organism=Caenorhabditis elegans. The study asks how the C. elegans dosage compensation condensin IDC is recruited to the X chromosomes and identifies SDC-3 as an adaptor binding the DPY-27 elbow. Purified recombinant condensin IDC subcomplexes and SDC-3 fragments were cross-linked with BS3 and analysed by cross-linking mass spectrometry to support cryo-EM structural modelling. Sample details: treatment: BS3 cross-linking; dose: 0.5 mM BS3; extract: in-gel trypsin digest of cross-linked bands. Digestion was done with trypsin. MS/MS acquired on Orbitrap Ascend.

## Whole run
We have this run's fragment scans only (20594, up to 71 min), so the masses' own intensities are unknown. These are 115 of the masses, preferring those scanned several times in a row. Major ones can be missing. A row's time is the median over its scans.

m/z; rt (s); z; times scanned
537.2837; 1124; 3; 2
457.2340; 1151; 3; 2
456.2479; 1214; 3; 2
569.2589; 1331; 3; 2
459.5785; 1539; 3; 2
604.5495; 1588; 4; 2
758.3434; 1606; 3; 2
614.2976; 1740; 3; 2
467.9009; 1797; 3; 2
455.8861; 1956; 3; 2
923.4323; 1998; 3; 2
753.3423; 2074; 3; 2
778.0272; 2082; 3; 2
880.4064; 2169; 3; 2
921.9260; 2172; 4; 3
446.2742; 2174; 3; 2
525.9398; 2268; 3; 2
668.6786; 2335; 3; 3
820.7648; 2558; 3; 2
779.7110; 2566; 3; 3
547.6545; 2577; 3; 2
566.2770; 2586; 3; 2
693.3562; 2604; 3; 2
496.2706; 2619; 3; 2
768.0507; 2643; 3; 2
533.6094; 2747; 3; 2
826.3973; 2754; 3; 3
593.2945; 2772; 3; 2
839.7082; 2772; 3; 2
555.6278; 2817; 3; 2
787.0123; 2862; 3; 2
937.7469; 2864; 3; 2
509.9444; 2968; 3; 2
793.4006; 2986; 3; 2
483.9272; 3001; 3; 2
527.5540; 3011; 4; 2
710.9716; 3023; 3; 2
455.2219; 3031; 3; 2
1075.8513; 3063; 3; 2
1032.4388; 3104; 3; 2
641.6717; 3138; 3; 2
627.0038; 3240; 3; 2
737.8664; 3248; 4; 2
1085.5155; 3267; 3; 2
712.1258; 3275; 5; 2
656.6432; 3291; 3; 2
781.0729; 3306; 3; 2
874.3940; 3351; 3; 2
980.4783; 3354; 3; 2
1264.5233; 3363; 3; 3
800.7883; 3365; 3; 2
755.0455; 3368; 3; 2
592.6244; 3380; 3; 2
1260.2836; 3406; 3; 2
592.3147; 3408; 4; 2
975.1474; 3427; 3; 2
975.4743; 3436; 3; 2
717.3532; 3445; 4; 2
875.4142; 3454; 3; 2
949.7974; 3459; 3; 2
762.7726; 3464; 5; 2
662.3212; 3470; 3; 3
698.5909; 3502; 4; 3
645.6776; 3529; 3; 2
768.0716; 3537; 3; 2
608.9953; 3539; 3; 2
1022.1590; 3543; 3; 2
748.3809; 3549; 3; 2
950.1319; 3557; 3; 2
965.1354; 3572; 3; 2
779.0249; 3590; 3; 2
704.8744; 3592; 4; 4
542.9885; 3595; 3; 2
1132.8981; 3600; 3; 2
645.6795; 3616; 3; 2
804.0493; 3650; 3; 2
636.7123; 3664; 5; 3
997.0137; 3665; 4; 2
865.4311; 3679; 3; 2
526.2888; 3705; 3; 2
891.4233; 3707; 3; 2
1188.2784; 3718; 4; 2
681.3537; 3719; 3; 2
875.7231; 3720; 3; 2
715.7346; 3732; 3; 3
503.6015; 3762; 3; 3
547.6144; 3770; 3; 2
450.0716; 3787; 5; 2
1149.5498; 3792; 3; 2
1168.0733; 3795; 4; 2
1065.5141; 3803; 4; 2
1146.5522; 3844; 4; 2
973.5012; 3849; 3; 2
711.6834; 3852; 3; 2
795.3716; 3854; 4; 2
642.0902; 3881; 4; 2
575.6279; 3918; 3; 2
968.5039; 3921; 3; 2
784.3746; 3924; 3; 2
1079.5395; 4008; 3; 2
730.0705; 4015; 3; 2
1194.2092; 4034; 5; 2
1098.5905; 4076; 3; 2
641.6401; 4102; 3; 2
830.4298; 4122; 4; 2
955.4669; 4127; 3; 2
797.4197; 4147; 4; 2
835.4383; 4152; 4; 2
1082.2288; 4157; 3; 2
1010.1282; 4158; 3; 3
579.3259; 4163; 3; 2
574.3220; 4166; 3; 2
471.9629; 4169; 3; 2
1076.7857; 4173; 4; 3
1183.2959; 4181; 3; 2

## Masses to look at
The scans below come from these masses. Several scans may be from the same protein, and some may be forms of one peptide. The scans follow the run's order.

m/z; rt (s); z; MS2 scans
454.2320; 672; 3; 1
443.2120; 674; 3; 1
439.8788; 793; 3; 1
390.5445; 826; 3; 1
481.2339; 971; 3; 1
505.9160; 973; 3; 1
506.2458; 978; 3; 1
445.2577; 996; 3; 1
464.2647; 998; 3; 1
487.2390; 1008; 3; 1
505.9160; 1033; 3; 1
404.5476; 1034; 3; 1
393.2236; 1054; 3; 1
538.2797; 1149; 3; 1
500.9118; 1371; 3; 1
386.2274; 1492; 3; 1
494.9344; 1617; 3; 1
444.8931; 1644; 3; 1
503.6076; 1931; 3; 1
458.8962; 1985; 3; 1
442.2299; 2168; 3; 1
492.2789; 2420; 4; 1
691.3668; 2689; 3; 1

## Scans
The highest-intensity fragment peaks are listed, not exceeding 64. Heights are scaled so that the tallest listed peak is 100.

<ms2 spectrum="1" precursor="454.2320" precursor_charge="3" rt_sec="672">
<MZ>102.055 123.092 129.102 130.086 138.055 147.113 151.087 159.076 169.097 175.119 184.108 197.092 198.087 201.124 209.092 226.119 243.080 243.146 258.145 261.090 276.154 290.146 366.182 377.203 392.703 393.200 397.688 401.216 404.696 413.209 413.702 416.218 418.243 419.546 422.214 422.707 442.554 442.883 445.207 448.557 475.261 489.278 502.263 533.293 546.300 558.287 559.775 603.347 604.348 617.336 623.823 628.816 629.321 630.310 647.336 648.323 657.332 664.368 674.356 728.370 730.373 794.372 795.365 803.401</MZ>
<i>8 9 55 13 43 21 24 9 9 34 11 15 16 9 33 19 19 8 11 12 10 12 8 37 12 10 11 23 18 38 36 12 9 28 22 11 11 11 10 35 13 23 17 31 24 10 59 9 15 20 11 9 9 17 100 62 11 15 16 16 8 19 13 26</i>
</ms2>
Interpreted peaks: [(559.775, "y_9 2+"), (448.557, "precursor-NH3 3+"), (175.119, "y_1"), (803.401, "y_6"), (546.300, "y_4"), (226.119, "b_2-NH3"), (502.263, "y_8 2+"), (674.356, "y_5"), (475.261, "y_3"), (290.146, "y_2"), (416.218, "y_10 3+"), (623.823, "y_10 2+"), (657.332, "y_5-NH3"), (445.207, "b_4"), (393.200, "y_6-H2O 2+"), (558.287, "b_5"), (243.146, "b_2"), (102.055, "E immonium")]
Sequences that fit:
#1 NKDSIEQAK[+57.0215]DR (prob. 0.65)
#2 none of these (prob. 0.35)

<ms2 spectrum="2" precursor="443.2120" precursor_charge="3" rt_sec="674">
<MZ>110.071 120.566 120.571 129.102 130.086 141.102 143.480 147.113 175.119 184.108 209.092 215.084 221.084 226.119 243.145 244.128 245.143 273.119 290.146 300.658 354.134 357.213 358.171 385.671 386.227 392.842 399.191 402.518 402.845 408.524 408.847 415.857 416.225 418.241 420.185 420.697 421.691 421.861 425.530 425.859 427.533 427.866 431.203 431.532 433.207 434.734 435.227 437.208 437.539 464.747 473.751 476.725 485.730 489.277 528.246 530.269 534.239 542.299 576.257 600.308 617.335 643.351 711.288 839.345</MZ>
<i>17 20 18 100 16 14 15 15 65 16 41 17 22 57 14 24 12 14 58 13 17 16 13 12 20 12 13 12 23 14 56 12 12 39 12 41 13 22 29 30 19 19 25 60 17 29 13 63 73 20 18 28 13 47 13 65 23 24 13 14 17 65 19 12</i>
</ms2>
Interpreted peaks: [(437.539, "precursor-NH3 3+"), (175.119, "y_1"), (437.208, "precursor-H2O 3+"), (290.146, "y_2"), (226.119, "b_2-NH3"), (489.277, "y_4"), (418.241, "y_3"), (476.725, "y_8-H2O 2+"), (534.239, "y_9-H2O 2+"), (711.288, "b_6"), (433.207, "y_7-H2O 2+"), (617.335, "y_5"), (273.119, "y_2-NH3"), (243.145, "b_2"), (600.308, "y_5-NH3"), (300.658, "y_5-NH3 2+"), (485.730, "y_8 2+"), (358.171, "b_3"), (385.671, "y_6 2+"), (839.345, "b_7"), (245.143, "y_4 2+")]
Sequences that fit:
#1 NKDSIEQAKDR, carrying an aluminium ion in place of three protons (+23.958 Da) at an undetermined site (prob. 0.90)

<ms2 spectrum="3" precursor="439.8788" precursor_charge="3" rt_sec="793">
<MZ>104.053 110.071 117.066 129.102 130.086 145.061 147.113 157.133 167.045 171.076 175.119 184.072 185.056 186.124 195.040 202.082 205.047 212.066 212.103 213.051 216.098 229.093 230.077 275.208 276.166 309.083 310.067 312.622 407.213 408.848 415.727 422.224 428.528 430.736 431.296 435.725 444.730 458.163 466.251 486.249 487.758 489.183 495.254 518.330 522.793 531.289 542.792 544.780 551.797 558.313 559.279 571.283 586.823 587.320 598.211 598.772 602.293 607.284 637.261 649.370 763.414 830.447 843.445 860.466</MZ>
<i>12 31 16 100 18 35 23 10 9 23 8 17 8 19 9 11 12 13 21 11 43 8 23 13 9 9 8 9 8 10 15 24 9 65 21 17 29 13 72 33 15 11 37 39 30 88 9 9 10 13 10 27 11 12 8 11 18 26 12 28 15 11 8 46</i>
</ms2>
Interpreted peaks: [(129.102, "y_1-H2O"), (430.736, "y_8 2+"), (860.466, "y_8"), (518.330, "y_5"), (649.370, "y_6"), (422.224, "y_8-NH3 2+"), (230.077, "b_2"), (147.113, "y_1"), (431.296, "y_4"), (602.293, "y_11 2+"), (130.086, "y_1-NH3"), (763.414, "y_7"), (487.758, "y_9 2+"), (212.066, "b_2-H2O"), (275.208, "y_2"), (458.163, "b_4"), (104.053, "M immonium"), (213.051, "b_2-NH3"), (202.082, "a_2"), (544.780, "y_10 2+"), (843.445, "y_8-NH3")]
Sequences that fit:
#1 NDNNPNMSGVKK (prob. 0.99)

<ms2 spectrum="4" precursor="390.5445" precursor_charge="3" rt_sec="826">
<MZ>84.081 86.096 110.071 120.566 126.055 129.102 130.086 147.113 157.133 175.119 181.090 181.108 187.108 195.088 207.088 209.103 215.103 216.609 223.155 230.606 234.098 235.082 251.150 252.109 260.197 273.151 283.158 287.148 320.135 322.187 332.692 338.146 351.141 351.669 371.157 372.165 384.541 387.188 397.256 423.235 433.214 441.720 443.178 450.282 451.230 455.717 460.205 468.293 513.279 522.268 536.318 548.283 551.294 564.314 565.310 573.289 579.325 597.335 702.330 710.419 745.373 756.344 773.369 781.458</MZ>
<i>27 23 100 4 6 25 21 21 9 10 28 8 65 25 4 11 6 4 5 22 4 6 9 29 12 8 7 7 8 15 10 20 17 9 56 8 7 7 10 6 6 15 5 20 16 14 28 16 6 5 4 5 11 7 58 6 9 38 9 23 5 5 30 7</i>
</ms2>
Interpreted peaks: [(110.071, "H immonium"), (371.157, "b_3-H2O"), (597.335, "y_5"), (773.369, "b_7"), (252.109, "b_2"), (460.205, "b_4"), (84.081, "K-NH3 immonium"), (129.102, "y_1-H2O"), (195.088, "b_3 2+"), (86.096, "L/I immonium"), (710.419, "y_6"), (230.606, "b_4 2+"), (147.113, "y_1"), (130.086, "y_1-NH3"), (338.146, "internal-EAH"), (450.282, "y_4-H2O"), (468.293, "y_4"), (451.230, "internal-HALE"), (322.187, "internal-HAL"), (455.717, "b_8 2+"), (260.197, "y_2"), (209.103, "internal-HA"), (397.256, "y_3"), (702.330, "b_6"), (579.325, "y_5-H2O"), (251.150, "internal-HL"), (351.669, "b_6 2+"), (320.135, "internal-EAH-H2O"), (181.108, "internal-HA-CO"), (287.148, "b_5 2+"), (387.188, "b_7 2+"), (384.541, "precursor-H2O 3+"), (781.458, "y_7"), (235.082, "b_2-NH3"), (573.289, "b_5"), (745.373, "a_7"), (443.178, "b_4-NH3"), (756.344, "b_7-NH3"), (223.155, "internal-HL-CO"), (234.098, "b_2-H2O")]
Sequences that fit:
#1 HNHALEAHLK (prob. 0.99)

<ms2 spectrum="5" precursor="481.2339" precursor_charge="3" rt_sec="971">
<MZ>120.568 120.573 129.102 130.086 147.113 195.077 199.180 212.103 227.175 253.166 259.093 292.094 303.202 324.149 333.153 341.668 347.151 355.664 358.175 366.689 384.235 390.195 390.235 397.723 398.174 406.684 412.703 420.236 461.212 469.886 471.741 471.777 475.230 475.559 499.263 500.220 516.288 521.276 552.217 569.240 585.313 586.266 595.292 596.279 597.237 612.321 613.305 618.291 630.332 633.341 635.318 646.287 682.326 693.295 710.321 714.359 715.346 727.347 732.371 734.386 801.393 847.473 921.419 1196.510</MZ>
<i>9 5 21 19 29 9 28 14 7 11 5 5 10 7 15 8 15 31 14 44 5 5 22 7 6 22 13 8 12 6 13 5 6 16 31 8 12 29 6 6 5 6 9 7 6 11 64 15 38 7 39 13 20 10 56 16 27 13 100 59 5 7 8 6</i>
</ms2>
Interpreted peaks: [(732.371, "y_7"), (613.305, "b_5"), (710.321, "b_6"), (366.689, "y_7 2+"), (635.318, "y_6"), (355.664, "b_6 2+"), (499.263, "b_4"), (521.276, "y_5"), (147.113, "y_1"), (715.346, "y_7-NH3"), (390.235, "y_4"), (406.684, "y_8-NH3 2+"), (129.102, "y_1-H2O"), (682.326, "a_6"), (130.086, "y_1-NH3"), (475.559, "precursor-NH3 3+"), (714.359, "y_7-H2O"), (347.151, "b_6-NH3 2+"), (618.291, "y_6-NH3"), (212.103, "internal-PN"), (358.175, "y_7-NH3 2+"), (461.212, "b_8 2+"), (253.166, "b_2-NH3"), (303.202, "y_3"), (693.295, "b_6-NH3"), (195.077, "internal-N[-17.0265]P"), (595.292, "b_5-H2O"), (500.220, "internal-RNDN"), (921.419, "b_8"), (596.279, "b_5-NH3"), (475.230, "precursor-H2O 3+"), (586.266, "internal-PNMSGV"), (1196.510, "b_11"), (384.235, "b_3"), (585.313, "a_5")]
Sequences that fit:
#1 IRNDNN[-17.0265]PNMSGVK (prob. 0.85)
#2 none of these (prob. 0.15)

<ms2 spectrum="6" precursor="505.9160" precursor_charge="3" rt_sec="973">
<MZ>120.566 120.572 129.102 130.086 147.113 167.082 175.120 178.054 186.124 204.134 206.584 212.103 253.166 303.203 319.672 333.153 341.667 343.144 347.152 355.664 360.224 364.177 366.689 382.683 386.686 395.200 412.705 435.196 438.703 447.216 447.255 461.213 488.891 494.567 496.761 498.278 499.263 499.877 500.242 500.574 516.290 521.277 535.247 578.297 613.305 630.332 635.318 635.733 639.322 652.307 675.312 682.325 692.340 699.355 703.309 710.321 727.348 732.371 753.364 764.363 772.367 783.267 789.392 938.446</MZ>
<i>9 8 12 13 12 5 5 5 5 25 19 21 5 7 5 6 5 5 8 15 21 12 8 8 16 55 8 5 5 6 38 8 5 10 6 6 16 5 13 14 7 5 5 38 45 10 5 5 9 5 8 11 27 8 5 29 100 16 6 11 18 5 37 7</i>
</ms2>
Interpreted peaks: nothing assigned
Sequences that fit: no peptide assigned

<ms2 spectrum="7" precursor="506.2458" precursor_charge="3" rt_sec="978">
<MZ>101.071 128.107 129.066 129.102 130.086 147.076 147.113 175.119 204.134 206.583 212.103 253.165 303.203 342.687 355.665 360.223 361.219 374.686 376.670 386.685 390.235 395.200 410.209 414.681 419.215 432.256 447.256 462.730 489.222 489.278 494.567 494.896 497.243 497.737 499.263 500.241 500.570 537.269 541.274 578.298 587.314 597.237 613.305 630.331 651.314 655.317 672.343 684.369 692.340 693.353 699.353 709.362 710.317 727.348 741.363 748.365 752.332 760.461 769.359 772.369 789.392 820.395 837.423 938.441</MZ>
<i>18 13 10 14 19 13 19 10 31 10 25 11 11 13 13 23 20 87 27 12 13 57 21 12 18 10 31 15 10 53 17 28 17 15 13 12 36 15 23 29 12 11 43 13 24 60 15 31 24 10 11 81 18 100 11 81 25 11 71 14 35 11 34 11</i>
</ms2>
Interpreted peaks: nothing assigned
Sequences that fit: unidentified

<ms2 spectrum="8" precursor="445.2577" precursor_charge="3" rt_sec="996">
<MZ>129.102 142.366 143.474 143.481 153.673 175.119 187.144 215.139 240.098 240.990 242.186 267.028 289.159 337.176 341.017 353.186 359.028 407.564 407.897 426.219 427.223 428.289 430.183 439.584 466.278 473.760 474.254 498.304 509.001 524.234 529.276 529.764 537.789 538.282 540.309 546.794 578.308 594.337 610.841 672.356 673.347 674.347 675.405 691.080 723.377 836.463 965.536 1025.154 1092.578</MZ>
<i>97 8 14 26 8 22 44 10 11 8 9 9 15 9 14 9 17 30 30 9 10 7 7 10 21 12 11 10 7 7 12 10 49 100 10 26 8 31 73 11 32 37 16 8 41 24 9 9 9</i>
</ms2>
Interpreted peaks: [(538.282, "y_8-NH3 2+"), (610.841, "y_9 2+"), (537.789, "y_8-H2O 2+"), (723.377, "y_5"), (594.337, "y_4"), (407.897, "y_9 3+ 13C"), (407.564, "y_9 3+"), (546.794, "y_8 2+"), (836.463, "y_6"), (175.119, "y_1"), (466.278, "y_3"), (289.159, "y_4-NH3 2+"), (473.760, "y_7-H2O 2+"), (474.254, "y_7-NH3 2+"), (439.584, "precursor-NH3 3+"), (498.304, "b_4"), (242.186, "b_2"), (1092.578, "y_8"), (353.186, "y_5-H2O 2+")]
Sequences that fit:
#1 IKQQIEQYKR (prob. 0.99)

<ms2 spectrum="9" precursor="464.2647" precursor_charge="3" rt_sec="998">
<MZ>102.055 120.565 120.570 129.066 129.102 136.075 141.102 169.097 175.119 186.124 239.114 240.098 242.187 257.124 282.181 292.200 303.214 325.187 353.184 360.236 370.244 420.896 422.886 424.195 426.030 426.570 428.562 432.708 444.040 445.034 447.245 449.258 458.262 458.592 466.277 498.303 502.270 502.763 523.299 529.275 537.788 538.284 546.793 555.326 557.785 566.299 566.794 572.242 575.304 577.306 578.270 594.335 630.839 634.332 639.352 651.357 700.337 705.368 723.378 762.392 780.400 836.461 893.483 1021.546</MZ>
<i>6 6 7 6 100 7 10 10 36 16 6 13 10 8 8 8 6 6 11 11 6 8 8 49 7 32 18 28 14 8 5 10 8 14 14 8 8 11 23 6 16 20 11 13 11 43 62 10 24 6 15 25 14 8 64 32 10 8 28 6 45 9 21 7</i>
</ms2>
Interpreted peaks: [(639.352, "y_9 2+"), (566.794, "y_8-NH3 2+"), (780.400, "y_5"), (566.299, "y_8-H2O 2+"), (175.119, "y_1"), (651.357, "y_4"), (426.570, "y_9 3+"), (575.304, "y_8 2+"), (523.299, "y_3"), (893.483, "y_6"), (458.592, "precursor-NH3 3+"), (630.839, "y_9-NH3 2+"), (360.236, "y_2"), (502.763, "y_7-NH3 2+"), (242.187, "b_2"), (498.303, "b_4"), (634.332, "y_4-NH3"), (502.270, "y_7-H2O 2+"), (257.124, "internal-QQ"), (458.262, "precursor-H2O 3+"), (1021.546, "y_7"), (136.075, "Y immonium"), (370.244, "b_3"), (102.055, "E immonium"), (762.392, "y_5-H2O"), (447.245, "y_6 2+")]
Sequences that fit:
#1 IKQQIEQYK[+57.0215]R (prob. 0.45)
#2 IKQQIE[+57.0215]QYKR (prob. 0.25)
#3 none of these (prob. 0.30)
The doubt is over which residue is modified.

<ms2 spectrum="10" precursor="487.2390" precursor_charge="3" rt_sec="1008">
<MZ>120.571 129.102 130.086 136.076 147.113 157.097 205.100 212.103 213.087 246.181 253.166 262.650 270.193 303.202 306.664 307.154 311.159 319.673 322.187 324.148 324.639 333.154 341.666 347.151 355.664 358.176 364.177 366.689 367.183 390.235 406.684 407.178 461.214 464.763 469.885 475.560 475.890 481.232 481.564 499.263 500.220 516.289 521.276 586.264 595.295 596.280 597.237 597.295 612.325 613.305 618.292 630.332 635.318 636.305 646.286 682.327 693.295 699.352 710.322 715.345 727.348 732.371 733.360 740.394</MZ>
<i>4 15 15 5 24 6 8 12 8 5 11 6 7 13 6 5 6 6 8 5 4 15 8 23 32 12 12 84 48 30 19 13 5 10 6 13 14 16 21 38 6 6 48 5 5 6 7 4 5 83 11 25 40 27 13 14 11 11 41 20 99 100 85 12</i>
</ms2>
Interpreted peaks: [(732.371, "y_7"), (727.348, "b_6"), (366.689, "y_7 2+"), (613.305, "b_5"), (521.276, "y_5"), (710.322, "b_6-NH3"), (635.318, "y_6"), (499.263, "b_4"), (355.664, "b_6-NH3 2+"), (390.235, "y_4"), (147.113, "y_1"), (481.564, "precursor-NH3 3+ 13C"), (715.345, "y_7-NH3"), (481.232, "precursor-NH3 3+"), (130.086, "y_1-NH3"), (129.102, "y_1-H2O"), (303.202, "y_3"), (212.103, "internal-NP"), (364.177, "b_6 2+"), (358.176, "y_7-NH3 2+"), (253.166, "b_2-NH3"), (618.292, "y_6-NH3"), (699.352, "a_6"), (270.193, "b_2"), (157.097, "internal-GV"), (596.280, "b_5-NH3"), (500.220, "internal-RNDN"), (246.181, "y_2"), (586.264, "y_11-H2O 2+"), (461.214, "b_8-NH3 2+"), (307.154, "b_5 2+"), (595.295, "b_5-H2O")]
Sequences that fit:
#1 IRNDNNPNMSGVK isolated at M+1 (prob. 0.45)
#2 IRNDNNPN[+0.9840]MSGVK (prob. 0.40)
A deamidated peptide is hard to tell from a heavier isotope of the unmodified one.

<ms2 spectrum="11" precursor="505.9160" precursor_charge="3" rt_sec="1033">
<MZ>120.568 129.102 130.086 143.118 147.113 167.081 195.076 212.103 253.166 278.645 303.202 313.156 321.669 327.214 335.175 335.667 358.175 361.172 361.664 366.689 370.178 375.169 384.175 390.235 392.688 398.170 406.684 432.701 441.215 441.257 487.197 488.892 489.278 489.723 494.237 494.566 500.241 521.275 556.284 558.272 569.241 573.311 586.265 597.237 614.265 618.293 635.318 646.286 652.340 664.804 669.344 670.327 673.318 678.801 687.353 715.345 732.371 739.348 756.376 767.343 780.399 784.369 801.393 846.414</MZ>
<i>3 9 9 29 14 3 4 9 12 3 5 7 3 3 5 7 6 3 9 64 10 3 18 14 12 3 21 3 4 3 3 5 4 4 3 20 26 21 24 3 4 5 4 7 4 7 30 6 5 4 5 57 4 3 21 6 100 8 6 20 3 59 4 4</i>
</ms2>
Compared with scan 5, this peptide measures about 74.05 Da heavier. The peaks in common include that scan's y_1, y_3, y_4, y_5, y_6, y_7 and y_7 2+. Moved by the same mass, divided by the ion's charge: that scan's b_6 to 784.369, b_6 2+ to 392.688.
Interpreted peaks: [(732.371, "y_7"), (366.689, "y_7 2+"), (784.369, "b_6"), (670.327, "b_5"), (635.318, "y_6"), (143.118, "a_1"), (500.241, "precursor-NH3 3+"), (556.284, "b_4"), (521.275, "y_5"), (767.343, "b_6-NH3"), (384.175, "b_6-NH3 2+"), (390.235, "y_4"), (147.113, "y_1"), (392.688, "b_6 2+"), (129.102, "y_1-H2O"), (212.103, "internal-NP"), (130.086, "y_1-NH3"), (335.667, "b_5 2+"), (618.293, "y_6-NH3"), (756.376, "a_6"), (715.345, "y_7-NH3"), (358.175, "y_7-NH3 2+"), (303.202, "y_3"), (489.723, "b_8-NH3 2+"), (586.265, "y_11-H2O 2+"), (846.414, "y_8"), (441.215, "b_7 2+"), (673.318, "y_12 2+"), (664.804, "y_12-NH3 2+"), (441.257, "b_3"), (278.645, "b_4 2+"), (375.169, "internal-MSGV"), (487.197, "internal-PNMSG"), (327.214, "b_2"), (432.701, "b_7-NH3 2+")]
Sequences that fit:
#1 [+57.0215]-IRNDNNPNMSGVK (prob. 0.85)
#2 none of these (prob. 0.15)

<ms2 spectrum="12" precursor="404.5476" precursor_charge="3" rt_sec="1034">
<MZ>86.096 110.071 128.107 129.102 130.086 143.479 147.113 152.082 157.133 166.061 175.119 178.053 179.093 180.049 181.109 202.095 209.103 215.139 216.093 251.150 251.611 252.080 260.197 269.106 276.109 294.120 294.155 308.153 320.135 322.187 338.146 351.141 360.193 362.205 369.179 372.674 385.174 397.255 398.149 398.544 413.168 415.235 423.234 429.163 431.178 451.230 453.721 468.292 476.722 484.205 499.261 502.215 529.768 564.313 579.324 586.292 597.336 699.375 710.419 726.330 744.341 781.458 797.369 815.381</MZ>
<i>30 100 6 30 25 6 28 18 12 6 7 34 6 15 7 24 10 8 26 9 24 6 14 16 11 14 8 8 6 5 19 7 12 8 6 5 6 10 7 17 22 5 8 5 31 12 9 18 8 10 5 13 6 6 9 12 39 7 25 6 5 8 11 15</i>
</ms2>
Relative to scan 4, this peptide measures about 42.01 Da heavier. Shared peaks include scan 4's y_1, y_2, y_3, y_4, y_5, y_6 and y_7. Moved by the same mass, divided by the ion's charge: that scan's b_2 to 294.120, b_3 2+ to 216.093, b_4 to 502.215, b_4 2+ to 251.611, b_5 2+ to 308.153.
Interpreted peaks: [(110.071, "H immonium"), (597.336, "y_5"), (431.178, "b_3"), (129.102, "y_1-H2O"), (86.096, "L/I immonium"), (147.113, "y_1"), (216.093, "b_3 2+"), (710.419, "y_6"), (130.086, "y_1-NH3"), (251.611, "b_4 2+"), (413.168, "b_3-H2O"), (338.146, "internal-EAH"), (152.082, "a_1"), (468.292, "y_4"), (398.544, "precursor-H2O 3+"), (815.381, "b_7"), (260.197, "y_2"), (294.120, "b_2"), (502.215, "b_4"), (451.230, "internal-HALE"), (276.109, "b_2-H2O"), (797.369, "b_7-H2O"), (397.255, "y_3"), (484.205, "b_4-H2O"), (209.103, "internal-HA"), (579.324, "y_5-H2O"), (251.150, "internal-HL"), (476.722, "b_8 2+"), (781.458, "y_7"), (308.153, "b_5 2+"), (181.109, "internal-HA-CO"), (320.135, "internal-EAH-H2O"), (726.330, "b_6-H2O"), (322.187, "internal-HAL"), (744.341, "b_6"), (372.674, "b_6 2+")]
Sequences that fit:
#1 [+42.0106]-HNHALEAHLK (prob. 0.85)
#2 none of these (prob. 0.15)

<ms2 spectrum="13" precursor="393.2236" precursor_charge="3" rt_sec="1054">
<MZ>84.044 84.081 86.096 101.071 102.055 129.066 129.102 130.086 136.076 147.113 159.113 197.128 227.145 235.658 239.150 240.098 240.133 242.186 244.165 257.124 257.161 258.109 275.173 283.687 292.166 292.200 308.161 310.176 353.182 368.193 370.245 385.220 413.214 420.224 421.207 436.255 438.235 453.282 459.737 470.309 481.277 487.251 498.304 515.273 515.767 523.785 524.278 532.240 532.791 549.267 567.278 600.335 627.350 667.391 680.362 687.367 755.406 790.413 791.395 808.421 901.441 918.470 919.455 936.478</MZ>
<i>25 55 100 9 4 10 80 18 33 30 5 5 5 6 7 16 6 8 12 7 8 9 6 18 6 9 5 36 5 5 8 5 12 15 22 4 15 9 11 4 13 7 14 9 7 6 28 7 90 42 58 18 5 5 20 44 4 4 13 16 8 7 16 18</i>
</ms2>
Relative to scan 8, the neutral mass is about 156.10 Da lighter. Recurring here: that scan's b_2 and b_4. Moved by the same mass: that scan's y_3 to 310.176 (y_2 here), y_4 to 438.235 (y_3 here), y_5 to 567.278 (y_4 here), y_6 to 680.362 (y_5 here), y_8 to 936.478 (y_7 here).
Interpreted peaks: [(86.096, "L/I immonium"), (532.791, "y_8 2+"), (129.102, "y_1-H2O"), (567.278, "y_4"), (84.081, "K-NH3 immonium"), (549.267, "y_4-H2O"), (310.176, "y_2"), (136.076, "Y immonium"), (147.113, "y_1"), (524.278, "y_8-NH3 2+"), (84.044, "E-H2O immonium"), (421.207, "y_3-NH3"), (680.362, "y_5"), (130.086, "y_1-NH3"), (936.478, "y_7"), (240.098, "internal-EQ-H2O"), (808.421, "y_6"), (919.455, "y_7-NH3"), (438.235, "y_3"), (420.224, "y_3-H2O"), (498.304, "b_4"), (791.395, "y_6-NH3"), (481.277, "b_4-NH3"), (459.737, "y_7-H2O 2+"), (258.109, "internal-EQ"), (101.071, "Q immonium"), (370.245, "b_3"), (242.186, "b_2"), (257.161, "internal-KQ"), (257.124, "internal-QQ"), (918.470, "y_7-H2O"), (523.785, "y_8-H2O 2+"), (292.166, "y_2-H2O"), (385.220, "internal-KQQ"), (102.055, "E immonium"), (790.413, "y_6-H2O"), (470.309, "a_4")]
Sequences that fit:
#1 IKQQIEQYK (prob. 0.99)

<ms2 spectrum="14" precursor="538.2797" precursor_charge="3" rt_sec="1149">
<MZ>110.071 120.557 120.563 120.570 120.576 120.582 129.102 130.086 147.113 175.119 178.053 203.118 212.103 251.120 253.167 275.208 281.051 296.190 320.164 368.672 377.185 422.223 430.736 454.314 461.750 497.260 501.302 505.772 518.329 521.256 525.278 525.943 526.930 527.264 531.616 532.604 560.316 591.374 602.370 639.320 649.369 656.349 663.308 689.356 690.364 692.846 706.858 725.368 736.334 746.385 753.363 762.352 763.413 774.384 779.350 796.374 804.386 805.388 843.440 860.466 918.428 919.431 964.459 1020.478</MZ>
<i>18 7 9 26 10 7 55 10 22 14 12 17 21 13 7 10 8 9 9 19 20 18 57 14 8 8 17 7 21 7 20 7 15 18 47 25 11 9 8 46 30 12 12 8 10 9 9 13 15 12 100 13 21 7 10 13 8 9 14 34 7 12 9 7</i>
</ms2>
Compared with scan 3, the neutral mass is about 295.20 Da heavier. The peaks in common include scan 3's y_1, y_2, y_5, y_6, y_7, y_8 and y_8 2+. Shifted by that mass: scan 3's b_2 to 525.278 (b_4 here), b_4 to 753.363 (b_6 here).
Interpreted peaks: [(753.363, "b_6"), (430.736, "y_8 2+"), (129.102, "y_1-H2O"), (639.320, "b_5"), (860.466, "y_8"), (649.369, "y_6"), (532.604, "precursor-NH3 3+"), (147.113, "y_1"), (212.103, "internal-NP"), (763.413, "y_7"), (518.329, "y_5"), (377.185, "b_6 2+"), (525.278, "b_4"), (368.672, "b_6-NH3 2+"), (422.223, "y_8-NH3 2+"), (501.302, "y_5-NH3"), (736.334, "b_6-NH3"), (843.440, "y_8-NH3"), (725.368, "a_6"), (746.385, "y_7-NH3"), (130.086, "y_1-NH3"), (275.208, "y_2"), (964.459, "b_8"), (320.164, "b_5 2+")]
Sequences that fit:
#1 [+26.0157]-IRNDNNPNMSGVKK (prob. 0.65)
#2 none of these (prob. 0.35)

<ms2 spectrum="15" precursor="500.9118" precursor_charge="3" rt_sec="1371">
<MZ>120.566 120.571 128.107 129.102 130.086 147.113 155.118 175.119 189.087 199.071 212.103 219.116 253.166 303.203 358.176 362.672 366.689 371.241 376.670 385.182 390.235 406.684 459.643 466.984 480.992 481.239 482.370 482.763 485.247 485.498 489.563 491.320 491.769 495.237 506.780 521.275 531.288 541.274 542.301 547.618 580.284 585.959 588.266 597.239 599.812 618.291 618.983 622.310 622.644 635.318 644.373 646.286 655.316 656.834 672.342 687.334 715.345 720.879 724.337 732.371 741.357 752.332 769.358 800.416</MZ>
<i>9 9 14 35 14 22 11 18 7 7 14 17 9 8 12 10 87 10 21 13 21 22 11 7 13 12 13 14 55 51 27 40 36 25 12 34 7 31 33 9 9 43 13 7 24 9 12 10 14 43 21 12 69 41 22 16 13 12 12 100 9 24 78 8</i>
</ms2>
Interpreted peaks: [(732.371, "y_7"), (366.689, "y_7 2+"), (769.358, "b_6"), (655.316, "b_5"), (635.318, "y_6"), (129.102, "y_1-H2O"), (521.275, "y_5"), (541.274, "b_4"), (495.237, "precursor-NH3 3+"), (752.332, "b_6-NH3"), (147.113, "y_1"), (390.235, "y_4"), (376.670, "b_6-NH3 2+"), (130.086, "y_1-NH3"), (212.103, "internal-NP"), (128.107, "a_1"), (385.182, "b_6 2+"), (715.345, "y_7-NH3"), (358.176, "y_7-NH3 2+"), (618.291, "y_6-NH3"), (303.203, "y_3")]
Sequences that fit:
#1 [+42.0106]-IRNDNNPNMSGVK (prob. 0.35)
#2 none of these (prob. 0.65)

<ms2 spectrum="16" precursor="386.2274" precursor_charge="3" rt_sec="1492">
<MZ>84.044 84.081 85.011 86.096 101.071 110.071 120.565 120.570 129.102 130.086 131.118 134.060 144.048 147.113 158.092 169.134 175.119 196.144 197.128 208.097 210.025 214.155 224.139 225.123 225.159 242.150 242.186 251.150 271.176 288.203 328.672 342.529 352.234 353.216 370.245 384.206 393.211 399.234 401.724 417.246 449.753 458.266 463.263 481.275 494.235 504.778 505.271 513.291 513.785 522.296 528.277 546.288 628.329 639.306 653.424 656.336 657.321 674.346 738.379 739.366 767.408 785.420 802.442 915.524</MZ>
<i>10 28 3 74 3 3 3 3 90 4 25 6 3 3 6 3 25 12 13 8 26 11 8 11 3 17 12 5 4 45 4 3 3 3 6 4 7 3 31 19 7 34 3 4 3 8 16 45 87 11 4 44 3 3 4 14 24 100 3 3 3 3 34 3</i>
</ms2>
Interpreted peaks: [(674.346, "y_5"), (513.785, "y_8-NH3 2+"), (86.096, "L/I immonium"), (513.291, "y_8-H2O 2+"), (288.203, "y_2"), (546.288, "y_4"), (458.266, "y_7 2+"), (802.442, "y_6"), (401.724, "y_6 2+"), (84.081, "K-NH3 immonium"), (175.119, "y_1"), (657.321, "y_5-NH3"), (417.246, "y_3"), (242.150, "b_2"), (656.336, "y_5-H2O"), (242.186, "internal-LK"), (225.123, "b_2-NH3"), (214.155, "a_2"), (522.296, "y_8 2+"), (84.044, "E-H2O immonium"), (224.139, "b_2-H2O"), (393.211, "y_6-NH3 2+"), (449.753, "y_7-NH3 2+"), (370.245, "internal-QLK"), (158.092, "y_1-NH3"), (528.277, "y_4-H2O"), (271.176, "y_2-NH3"), (328.672, "y_5-H2O 2+"), (785.420, "y_6-NH3"), (101.071, "Q immonium"), (399.234, "y_3-H2O"), (915.524, "y_7")]
Sequences that fit:
#1 LQLKQEEIR (prob. 0.99)

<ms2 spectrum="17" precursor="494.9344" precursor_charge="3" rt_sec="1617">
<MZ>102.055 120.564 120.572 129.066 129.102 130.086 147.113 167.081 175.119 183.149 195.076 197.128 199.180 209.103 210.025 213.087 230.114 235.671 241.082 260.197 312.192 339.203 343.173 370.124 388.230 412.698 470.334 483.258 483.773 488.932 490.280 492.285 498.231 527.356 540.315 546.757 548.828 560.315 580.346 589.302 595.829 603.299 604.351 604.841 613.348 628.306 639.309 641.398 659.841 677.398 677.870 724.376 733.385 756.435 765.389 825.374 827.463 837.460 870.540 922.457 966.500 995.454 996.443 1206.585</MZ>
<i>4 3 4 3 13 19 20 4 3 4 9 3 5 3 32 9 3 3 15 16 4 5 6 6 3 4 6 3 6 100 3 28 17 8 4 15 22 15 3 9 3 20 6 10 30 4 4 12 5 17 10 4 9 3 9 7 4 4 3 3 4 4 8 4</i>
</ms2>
Interpreted peaks: [(488.932, "precursor-H2O 3+"), (613.348, "y_11 2+"), (492.285, "y_9 2+"), (548.828, "y_10 2+"), (603.299, "b_11-H2O 2+"), (147.113, "y_1"), (130.086, "y_1-NH3"), (498.231, "b_9-H2O 2+"), (260.197, "y_2"), (241.082, "b_2-NH3"), (546.757, "b_10-H2O 2+"), (129.102, "y_1-H2O"), (641.398, "y_6"), (677.870, "y_12 2+"), (604.841, "y_11-NH3 2+"), (996.443, "b_9-NH3"), (527.356, "y_5"), (825.374, "b_7-NH3"), (483.773, "y_9-NH3 2+"), (343.173, "internal-RAD"), (370.124, "b_3-NH3"), (470.334, "y_4"), (659.841, "b_12-H2O 2+"), (995.454, "b_9-H2O"), (102.055, "E immonium"), (1206.585, "b_11-NH3"), (827.463, "y_8"), (639.309, "b_5-NH3"), (412.698, "b_7-H2O 2+"), (540.315, "y_10-NH3 2+"), (235.671, "y_4 2+"), (230.114, "a_2")]
Sequences that fit:
#1 QEEIRADNGPIIK (prob. 0.99)

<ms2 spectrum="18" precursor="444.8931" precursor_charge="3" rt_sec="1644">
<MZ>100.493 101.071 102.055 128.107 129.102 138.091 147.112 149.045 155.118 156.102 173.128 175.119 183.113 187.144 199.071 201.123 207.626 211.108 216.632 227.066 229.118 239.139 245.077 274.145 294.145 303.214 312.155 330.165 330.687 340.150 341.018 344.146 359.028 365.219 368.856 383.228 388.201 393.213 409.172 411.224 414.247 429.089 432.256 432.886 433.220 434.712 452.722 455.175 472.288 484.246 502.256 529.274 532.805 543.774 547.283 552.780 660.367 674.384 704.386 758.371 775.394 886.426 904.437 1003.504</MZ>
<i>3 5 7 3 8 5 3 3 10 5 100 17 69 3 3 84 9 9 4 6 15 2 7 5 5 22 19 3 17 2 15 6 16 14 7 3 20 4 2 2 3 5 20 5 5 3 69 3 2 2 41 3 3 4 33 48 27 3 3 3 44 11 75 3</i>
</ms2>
Interpreted peaks: [(201.123, "a_2"), (904.437, "y_7"), (452.722, "y_7 2+"), (552.780, "y_9 2+"), (775.394, "y_6"), (502.256, "y_8 2+"), (547.283, "y_4"), (660.367, "y_5"), (303.214, "y_2"), (388.201, "y_6 2+"), (432.256, "y_3"), (312.155, "b_3-H2O"), (175.119, "y_1"), (330.687, "y_5 2+"), (229.118, "b_2"), (886.426, "y_7-H2O"), (211.108, "b_2-H2O"), (207.626, "y_3-H2O 2+"), (245.077, "internal-ED"), (368.856, "y_9 3+"), (102.055, "a_1"), (227.066, "internal-ED-H2O"), (344.146, "internal-VED"), (274.145, "y_4 2+"), (543.774, "y_9-H2O 2+"), (216.632, "y_3 2+"), (529.274, "y_4-H2O"), (330.165, "b_3"), (758.371, "y_6-NH3"), (1003.504, "y_8"), (414.247, "y_3-H2O"), (411.224, "b_4-H2O")]
Sequences that fit:
#1 EVTVEDLDEKR (prob. 0.99)

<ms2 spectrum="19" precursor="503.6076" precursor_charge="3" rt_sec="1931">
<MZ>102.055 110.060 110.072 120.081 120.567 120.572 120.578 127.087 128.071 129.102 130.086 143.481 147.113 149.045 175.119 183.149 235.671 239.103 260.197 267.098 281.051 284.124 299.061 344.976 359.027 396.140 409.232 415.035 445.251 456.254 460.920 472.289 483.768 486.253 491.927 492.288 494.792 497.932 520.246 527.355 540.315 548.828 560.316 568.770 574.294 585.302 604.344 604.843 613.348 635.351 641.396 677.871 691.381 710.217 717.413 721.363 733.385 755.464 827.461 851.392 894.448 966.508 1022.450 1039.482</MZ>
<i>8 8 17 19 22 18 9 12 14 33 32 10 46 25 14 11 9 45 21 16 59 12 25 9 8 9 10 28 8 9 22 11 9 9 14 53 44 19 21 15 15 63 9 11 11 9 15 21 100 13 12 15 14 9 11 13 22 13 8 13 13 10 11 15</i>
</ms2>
Against scan 17, this peptide measures about 26.02 Da heavier. The peaks in common include that scan's y_4 2+, y_5, y_6, y_8, y_9 2+, y_10 2+, y_11 2+ and y_12 2+.
Interpreted peaks: [(613.348, "y_11 2+"), (548.828, "y_10 2+"), (492.288, "y_9 2+"), (147.113, "y_1"), (129.102, "y_1-H2O"), (130.086, "y_1-NH3"), (604.843, "y_11-H2O 2+ 13C"), (260.197, "y_2"), (520.246, "b_9 2+"), (497.932, "precursor-NH3 3+"), (267.098, "b_2-NH3"), (677.871, "y_12 2+"), (604.344, "y_11-H2O 2+"), (540.315, "y_10-NH3 2+"), (527.355, "y_5"), (1039.482, "b_9"), (851.392, "b_7-NH3"), (641.396, "y_6"), (284.124, "b_2"), (127.087, "a_1"), (1022.450, "b_9-NH3"), (568.770, "b_10 2+"), (409.232, "y_11 3+"), (396.140, "b_3-NH3"), (456.254, "internal-IRAD"), (483.768, "y_9-NH3 2+"), (235.671, "y_4 2+"), (827.461, "y_8"), (102.055, "E immonium")]
Sequences that fit:
#1 [+26.0157]-QEEIRADNGPIIK (prob. 0.60)
#2 none of these (prob. 0.40)

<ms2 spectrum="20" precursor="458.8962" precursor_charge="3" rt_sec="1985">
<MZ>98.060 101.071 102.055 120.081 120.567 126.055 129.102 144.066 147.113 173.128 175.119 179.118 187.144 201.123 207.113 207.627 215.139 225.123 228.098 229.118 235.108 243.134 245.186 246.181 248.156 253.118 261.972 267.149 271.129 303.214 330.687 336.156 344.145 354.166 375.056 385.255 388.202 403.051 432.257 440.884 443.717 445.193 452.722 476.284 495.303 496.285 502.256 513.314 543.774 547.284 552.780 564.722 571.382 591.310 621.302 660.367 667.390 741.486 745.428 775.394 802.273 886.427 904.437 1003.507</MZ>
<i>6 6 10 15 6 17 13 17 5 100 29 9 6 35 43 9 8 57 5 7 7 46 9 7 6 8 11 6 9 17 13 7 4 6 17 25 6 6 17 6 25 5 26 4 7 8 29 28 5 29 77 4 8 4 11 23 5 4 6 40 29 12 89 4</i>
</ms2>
Against scan 18, this peptide measures about 42.01 Da heavier. Recurring here: that scan's y_5 2+, y_6, y_6 2+, y_7, y_7 2+, y_8, y_8 2+ and y_9 2+. Moved by the same mass: scan 18's b_2 to 271.129.
Interpreted peaks: [(173.128, "internal-VT-CO"), (904.437, "y_7"), (552.780, "y_9 2+"), (243.134, "a_2"), (775.394, "y_6"), (201.123, "internal-VT"), (175.119, "y_1"), (502.256, "y_8 2+"), (547.284, "y_4"), (452.722, "y_7 2+"), (443.717, "y_7-H2O 2+"), (660.367, "y_5"), (144.066, "a_1"), (303.214, "y_2"), (432.257, "y_3"), (330.687, "y_5 2+"), (886.427, "y_7-H2O"), (102.055, "E immonium"), (271.129, "b_2"), (207.627, "y_3-H2O 2+"), (253.118, "b_2-H2O"), (229.118, "internal-VE"), (354.166, "b_3-H2O"), (388.202, "y_6 2+"), (445.193, "internal-TVED"), (543.774, "y_9-H2O 2+"), (344.145, "internal-VED"), (1003.507, "y_8")]
Sequences that fit:
#1 [+42.0106]-EVTVEDLDEKR (prob. 0.75)
#2 none of these (prob. 0.25)

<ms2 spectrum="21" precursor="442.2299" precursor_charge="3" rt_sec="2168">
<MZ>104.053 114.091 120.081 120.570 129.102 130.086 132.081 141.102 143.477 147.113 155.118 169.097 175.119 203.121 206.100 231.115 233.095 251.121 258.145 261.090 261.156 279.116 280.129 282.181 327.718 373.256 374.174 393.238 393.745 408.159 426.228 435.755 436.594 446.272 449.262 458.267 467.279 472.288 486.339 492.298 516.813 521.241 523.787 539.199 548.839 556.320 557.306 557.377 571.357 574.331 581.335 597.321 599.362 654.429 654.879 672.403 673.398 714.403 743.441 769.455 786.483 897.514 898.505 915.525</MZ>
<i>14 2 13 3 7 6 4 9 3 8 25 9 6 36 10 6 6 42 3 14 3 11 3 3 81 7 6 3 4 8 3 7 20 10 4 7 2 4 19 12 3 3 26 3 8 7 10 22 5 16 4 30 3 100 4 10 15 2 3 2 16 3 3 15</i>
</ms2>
Interpreted peaks: [(251.121, "a_2"), (597.321, "y_9 2+"), (523.787, "y_8 2+"), (786.483, "y_6"), (574.331, "y_4"), (673.398, "y_5"), (915.525, "y_7"), (104.053, "M immonium"), (120.081, "F immonium"), (279.116, "b_2"), (446.272, "y_3"), (557.306, "y_4-NH3"), (408.159, "internal-FME"), (147.113, "y_1"), (458.267, "y_7 2+"), (129.102, "y_1-H2O"), (556.320, "y_4-H2O"), (374.174, "internal-MEL"), (130.086, "y_1-NH3"), (393.745, "y_6 2+"), (449.262, "y_7-H2O 2+"), (261.156, "y_2"), (521.241, "internal-FMEL"), (898.505, "y_7-NH3"), (897.514, "y_7-H2O"), (539.199, "b_4"), (769.455, "y_6-NH3")]
Sequences that fit:
#1 MFMELVQK[+57.0215]NK (prob. 0.90)

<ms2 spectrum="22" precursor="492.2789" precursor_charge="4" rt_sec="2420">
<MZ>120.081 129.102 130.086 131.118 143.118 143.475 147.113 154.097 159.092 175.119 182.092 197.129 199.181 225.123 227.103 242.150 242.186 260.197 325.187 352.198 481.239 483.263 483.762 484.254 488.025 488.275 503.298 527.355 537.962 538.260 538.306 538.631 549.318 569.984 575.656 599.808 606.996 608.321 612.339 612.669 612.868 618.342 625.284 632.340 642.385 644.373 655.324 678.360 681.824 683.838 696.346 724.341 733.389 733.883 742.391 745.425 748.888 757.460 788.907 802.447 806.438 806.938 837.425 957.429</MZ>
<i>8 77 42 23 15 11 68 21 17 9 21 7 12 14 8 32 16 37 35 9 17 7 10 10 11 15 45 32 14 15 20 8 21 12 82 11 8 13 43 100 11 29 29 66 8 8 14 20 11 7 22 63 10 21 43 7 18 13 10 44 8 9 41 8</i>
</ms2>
Compared with scan 17, the neutral mass is about 483.31 Da heavier. Recurring here: scan 17's y_1, y_2 and y_5.
Interpreted peaks: [(575.656, "y_15 3+"), (129.102, "y_1-H2O"), (147.113, "y_1"), (742.391, "y_13 2+"), (130.086, "y_1-NH3"), (260.197, "y_2"), (527.355, "y_5"), (242.150, "b_2"), (618.342, "y_16 3+"), (549.318, "y_10 2+"), (733.883, "y_13-NH3 2+"), (678.360, "y_12 2+"), (748.888, "b_13 2+"), (242.186, "y_2-H2O"), (488.275, "precursor-NH3 4+ 13C"), (537.962, "y_14 3+"), (225.123, "b_2-NH3"), (488.025, "precursor-NH3 4+"), (788.907, "b_14-NH3 2+"), (733.389, "y_13-H2O 2+"), (806.938, "y_14 2+ 13C"), (806.438, "y_14 2+"), (642.385, "y_6"), (483.263, "b_8-NH3 2+")]
Sequences that fit:
#1 LQLKQEEIRADN[+0.9840]GPIIK (prob. 0.98)

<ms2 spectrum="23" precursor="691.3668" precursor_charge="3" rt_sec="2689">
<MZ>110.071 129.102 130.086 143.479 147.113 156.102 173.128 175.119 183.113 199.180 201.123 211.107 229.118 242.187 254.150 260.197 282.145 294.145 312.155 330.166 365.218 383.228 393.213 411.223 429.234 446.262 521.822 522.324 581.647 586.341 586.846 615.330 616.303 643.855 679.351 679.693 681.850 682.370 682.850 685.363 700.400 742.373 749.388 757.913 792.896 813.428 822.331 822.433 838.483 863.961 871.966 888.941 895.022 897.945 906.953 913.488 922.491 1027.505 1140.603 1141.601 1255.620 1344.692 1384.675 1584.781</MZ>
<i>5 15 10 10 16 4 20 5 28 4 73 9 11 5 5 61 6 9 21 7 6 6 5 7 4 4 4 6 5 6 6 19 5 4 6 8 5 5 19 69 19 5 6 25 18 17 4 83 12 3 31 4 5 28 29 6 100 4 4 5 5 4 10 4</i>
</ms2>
Relative to scan 18, this peptide measures about 739.42 Da heavier. Shared peaks include scan 18's b_2 and b_3. Moved by the same mass, divided by the ion's charge: scan 18's y_3 2+ to 586.341 (y_10 2+ here), y_4 2+ to 643.855 (y_11 2+ here), y_5 2+ to 700.400 (y_12 2+ here), y_6 2+ to 757.913 (y_13 2+ here), y_7 2+ to 822.433 (y_14 2+ here).
Interpreted peaks: [(922.491, "y_16 2+"), (822.433, "y_14 2+"), (201.123, "a_2"), (685.363, "precursor-H2O 3+"), (260.197, "y_2"), (871.966, "y_15 2+"), (906.953, "b_16 2+"), (897.945, "b_16-H2O 2+"), (757.913, "y_13 2+"), (312.155, "b_3-H2O"), (700.400, "y_12 2+"), (615.330, "y_16 3+"), (813.428, "y_14-H2O 2+"), (147.113, "y_1"), (129.102, "y_1-H2O"), (229.118, "b_2"), (130.086, "y_1-NH3"), (211.107, "b_2-H2O"), (411.223, "b_4-H2O"), (330.166, "b_3"), (913.488, "y_16-H2O 2+"), (586.846, "y_10 2+ 13C"), (586.341, "y_10 2+"), (581.647, "y_15 3+"), (242.187, "y_2-H2O"), (643.855, "y_11 2+"), (446.262, "y_4"), (429.234, "b_4"), (521.822, "y_9 2+")]
Sequences that fit:
#1 EVTVEDLDEKRAQIADLK (prob. 0.99)

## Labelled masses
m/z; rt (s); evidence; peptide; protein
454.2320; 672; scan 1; NKDSIEQAK[+57.0215]DR (uncertain); dpy-27, if the peptide is right
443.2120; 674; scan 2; NKDSIEQAKDR with an aluminium ion in place of three protons (+23.958 Da) (unlocalised); dpy-27
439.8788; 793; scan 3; NDNNPNMSGVKK; dpy-27
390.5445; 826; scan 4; HNHALEAHLK; dpy-27
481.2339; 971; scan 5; IRNDNN[-17.0265]PNMSGVK; dpy-27
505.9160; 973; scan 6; unknown; -
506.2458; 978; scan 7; unknown; -
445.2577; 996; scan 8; IKQQIEQYKR; dpy-27
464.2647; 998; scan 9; IKQQIEQYK[+57.0215]R (only a guess); dpy-27, if the peptide is right
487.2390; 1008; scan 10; IRNDNNPNMSGVK isolated at M+1 (uncertain); dpy-27
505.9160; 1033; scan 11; [+57.0215]-IRNDNNPNMSGVK; dpy-27
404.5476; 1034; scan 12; [+42.0106]-HNHALEAHLK; dpy-27
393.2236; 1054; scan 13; IKQQIEQYK; dpy-27
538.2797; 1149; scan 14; [+26.0157]-IRNDNNPNMSGVKK (uncertain); dpy-27, if the peptide is right
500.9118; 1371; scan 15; [+42.0106]-IRNDNNPNMSGVK (only a guess); dpy-27, if the peptide is right
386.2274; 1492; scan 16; LQLKQEEIR; dpy-27
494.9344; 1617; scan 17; QEEIRADNGPIIK; dpy-27
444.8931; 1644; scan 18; EVTVEDLDEKR; dpy-27
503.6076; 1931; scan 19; [+26.0157]-QEEIRADNGPIIK (uncertain); dpy-27, if the peptide is right
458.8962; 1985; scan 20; [+42.0106]-EVTVEDLDEKR (uncertain); dpy-27, if the peptide is right
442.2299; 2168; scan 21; MFMELVQK[+57.0215]NK; dpy-27
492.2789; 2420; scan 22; LQLKQEEIRADN[+0.9840]GPIIK; dpy-27
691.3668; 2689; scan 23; EVTVEDLDEKRAQIADLK; dpy-27

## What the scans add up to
- Scans 2, 3, 4, 5, 8, 10, 11, 12, 13, 16, 17, 18, 21, 22 and 23: 12 peptides of Chromosome condensation protein dpy-27 (dpy-27, P48996). These scans cover residues 771-784, 797-823, 862-879, 892-901 and 906-924 of its 1469 residues. Scans 1, 9, 14, 15, 19 and 20 may belong here too.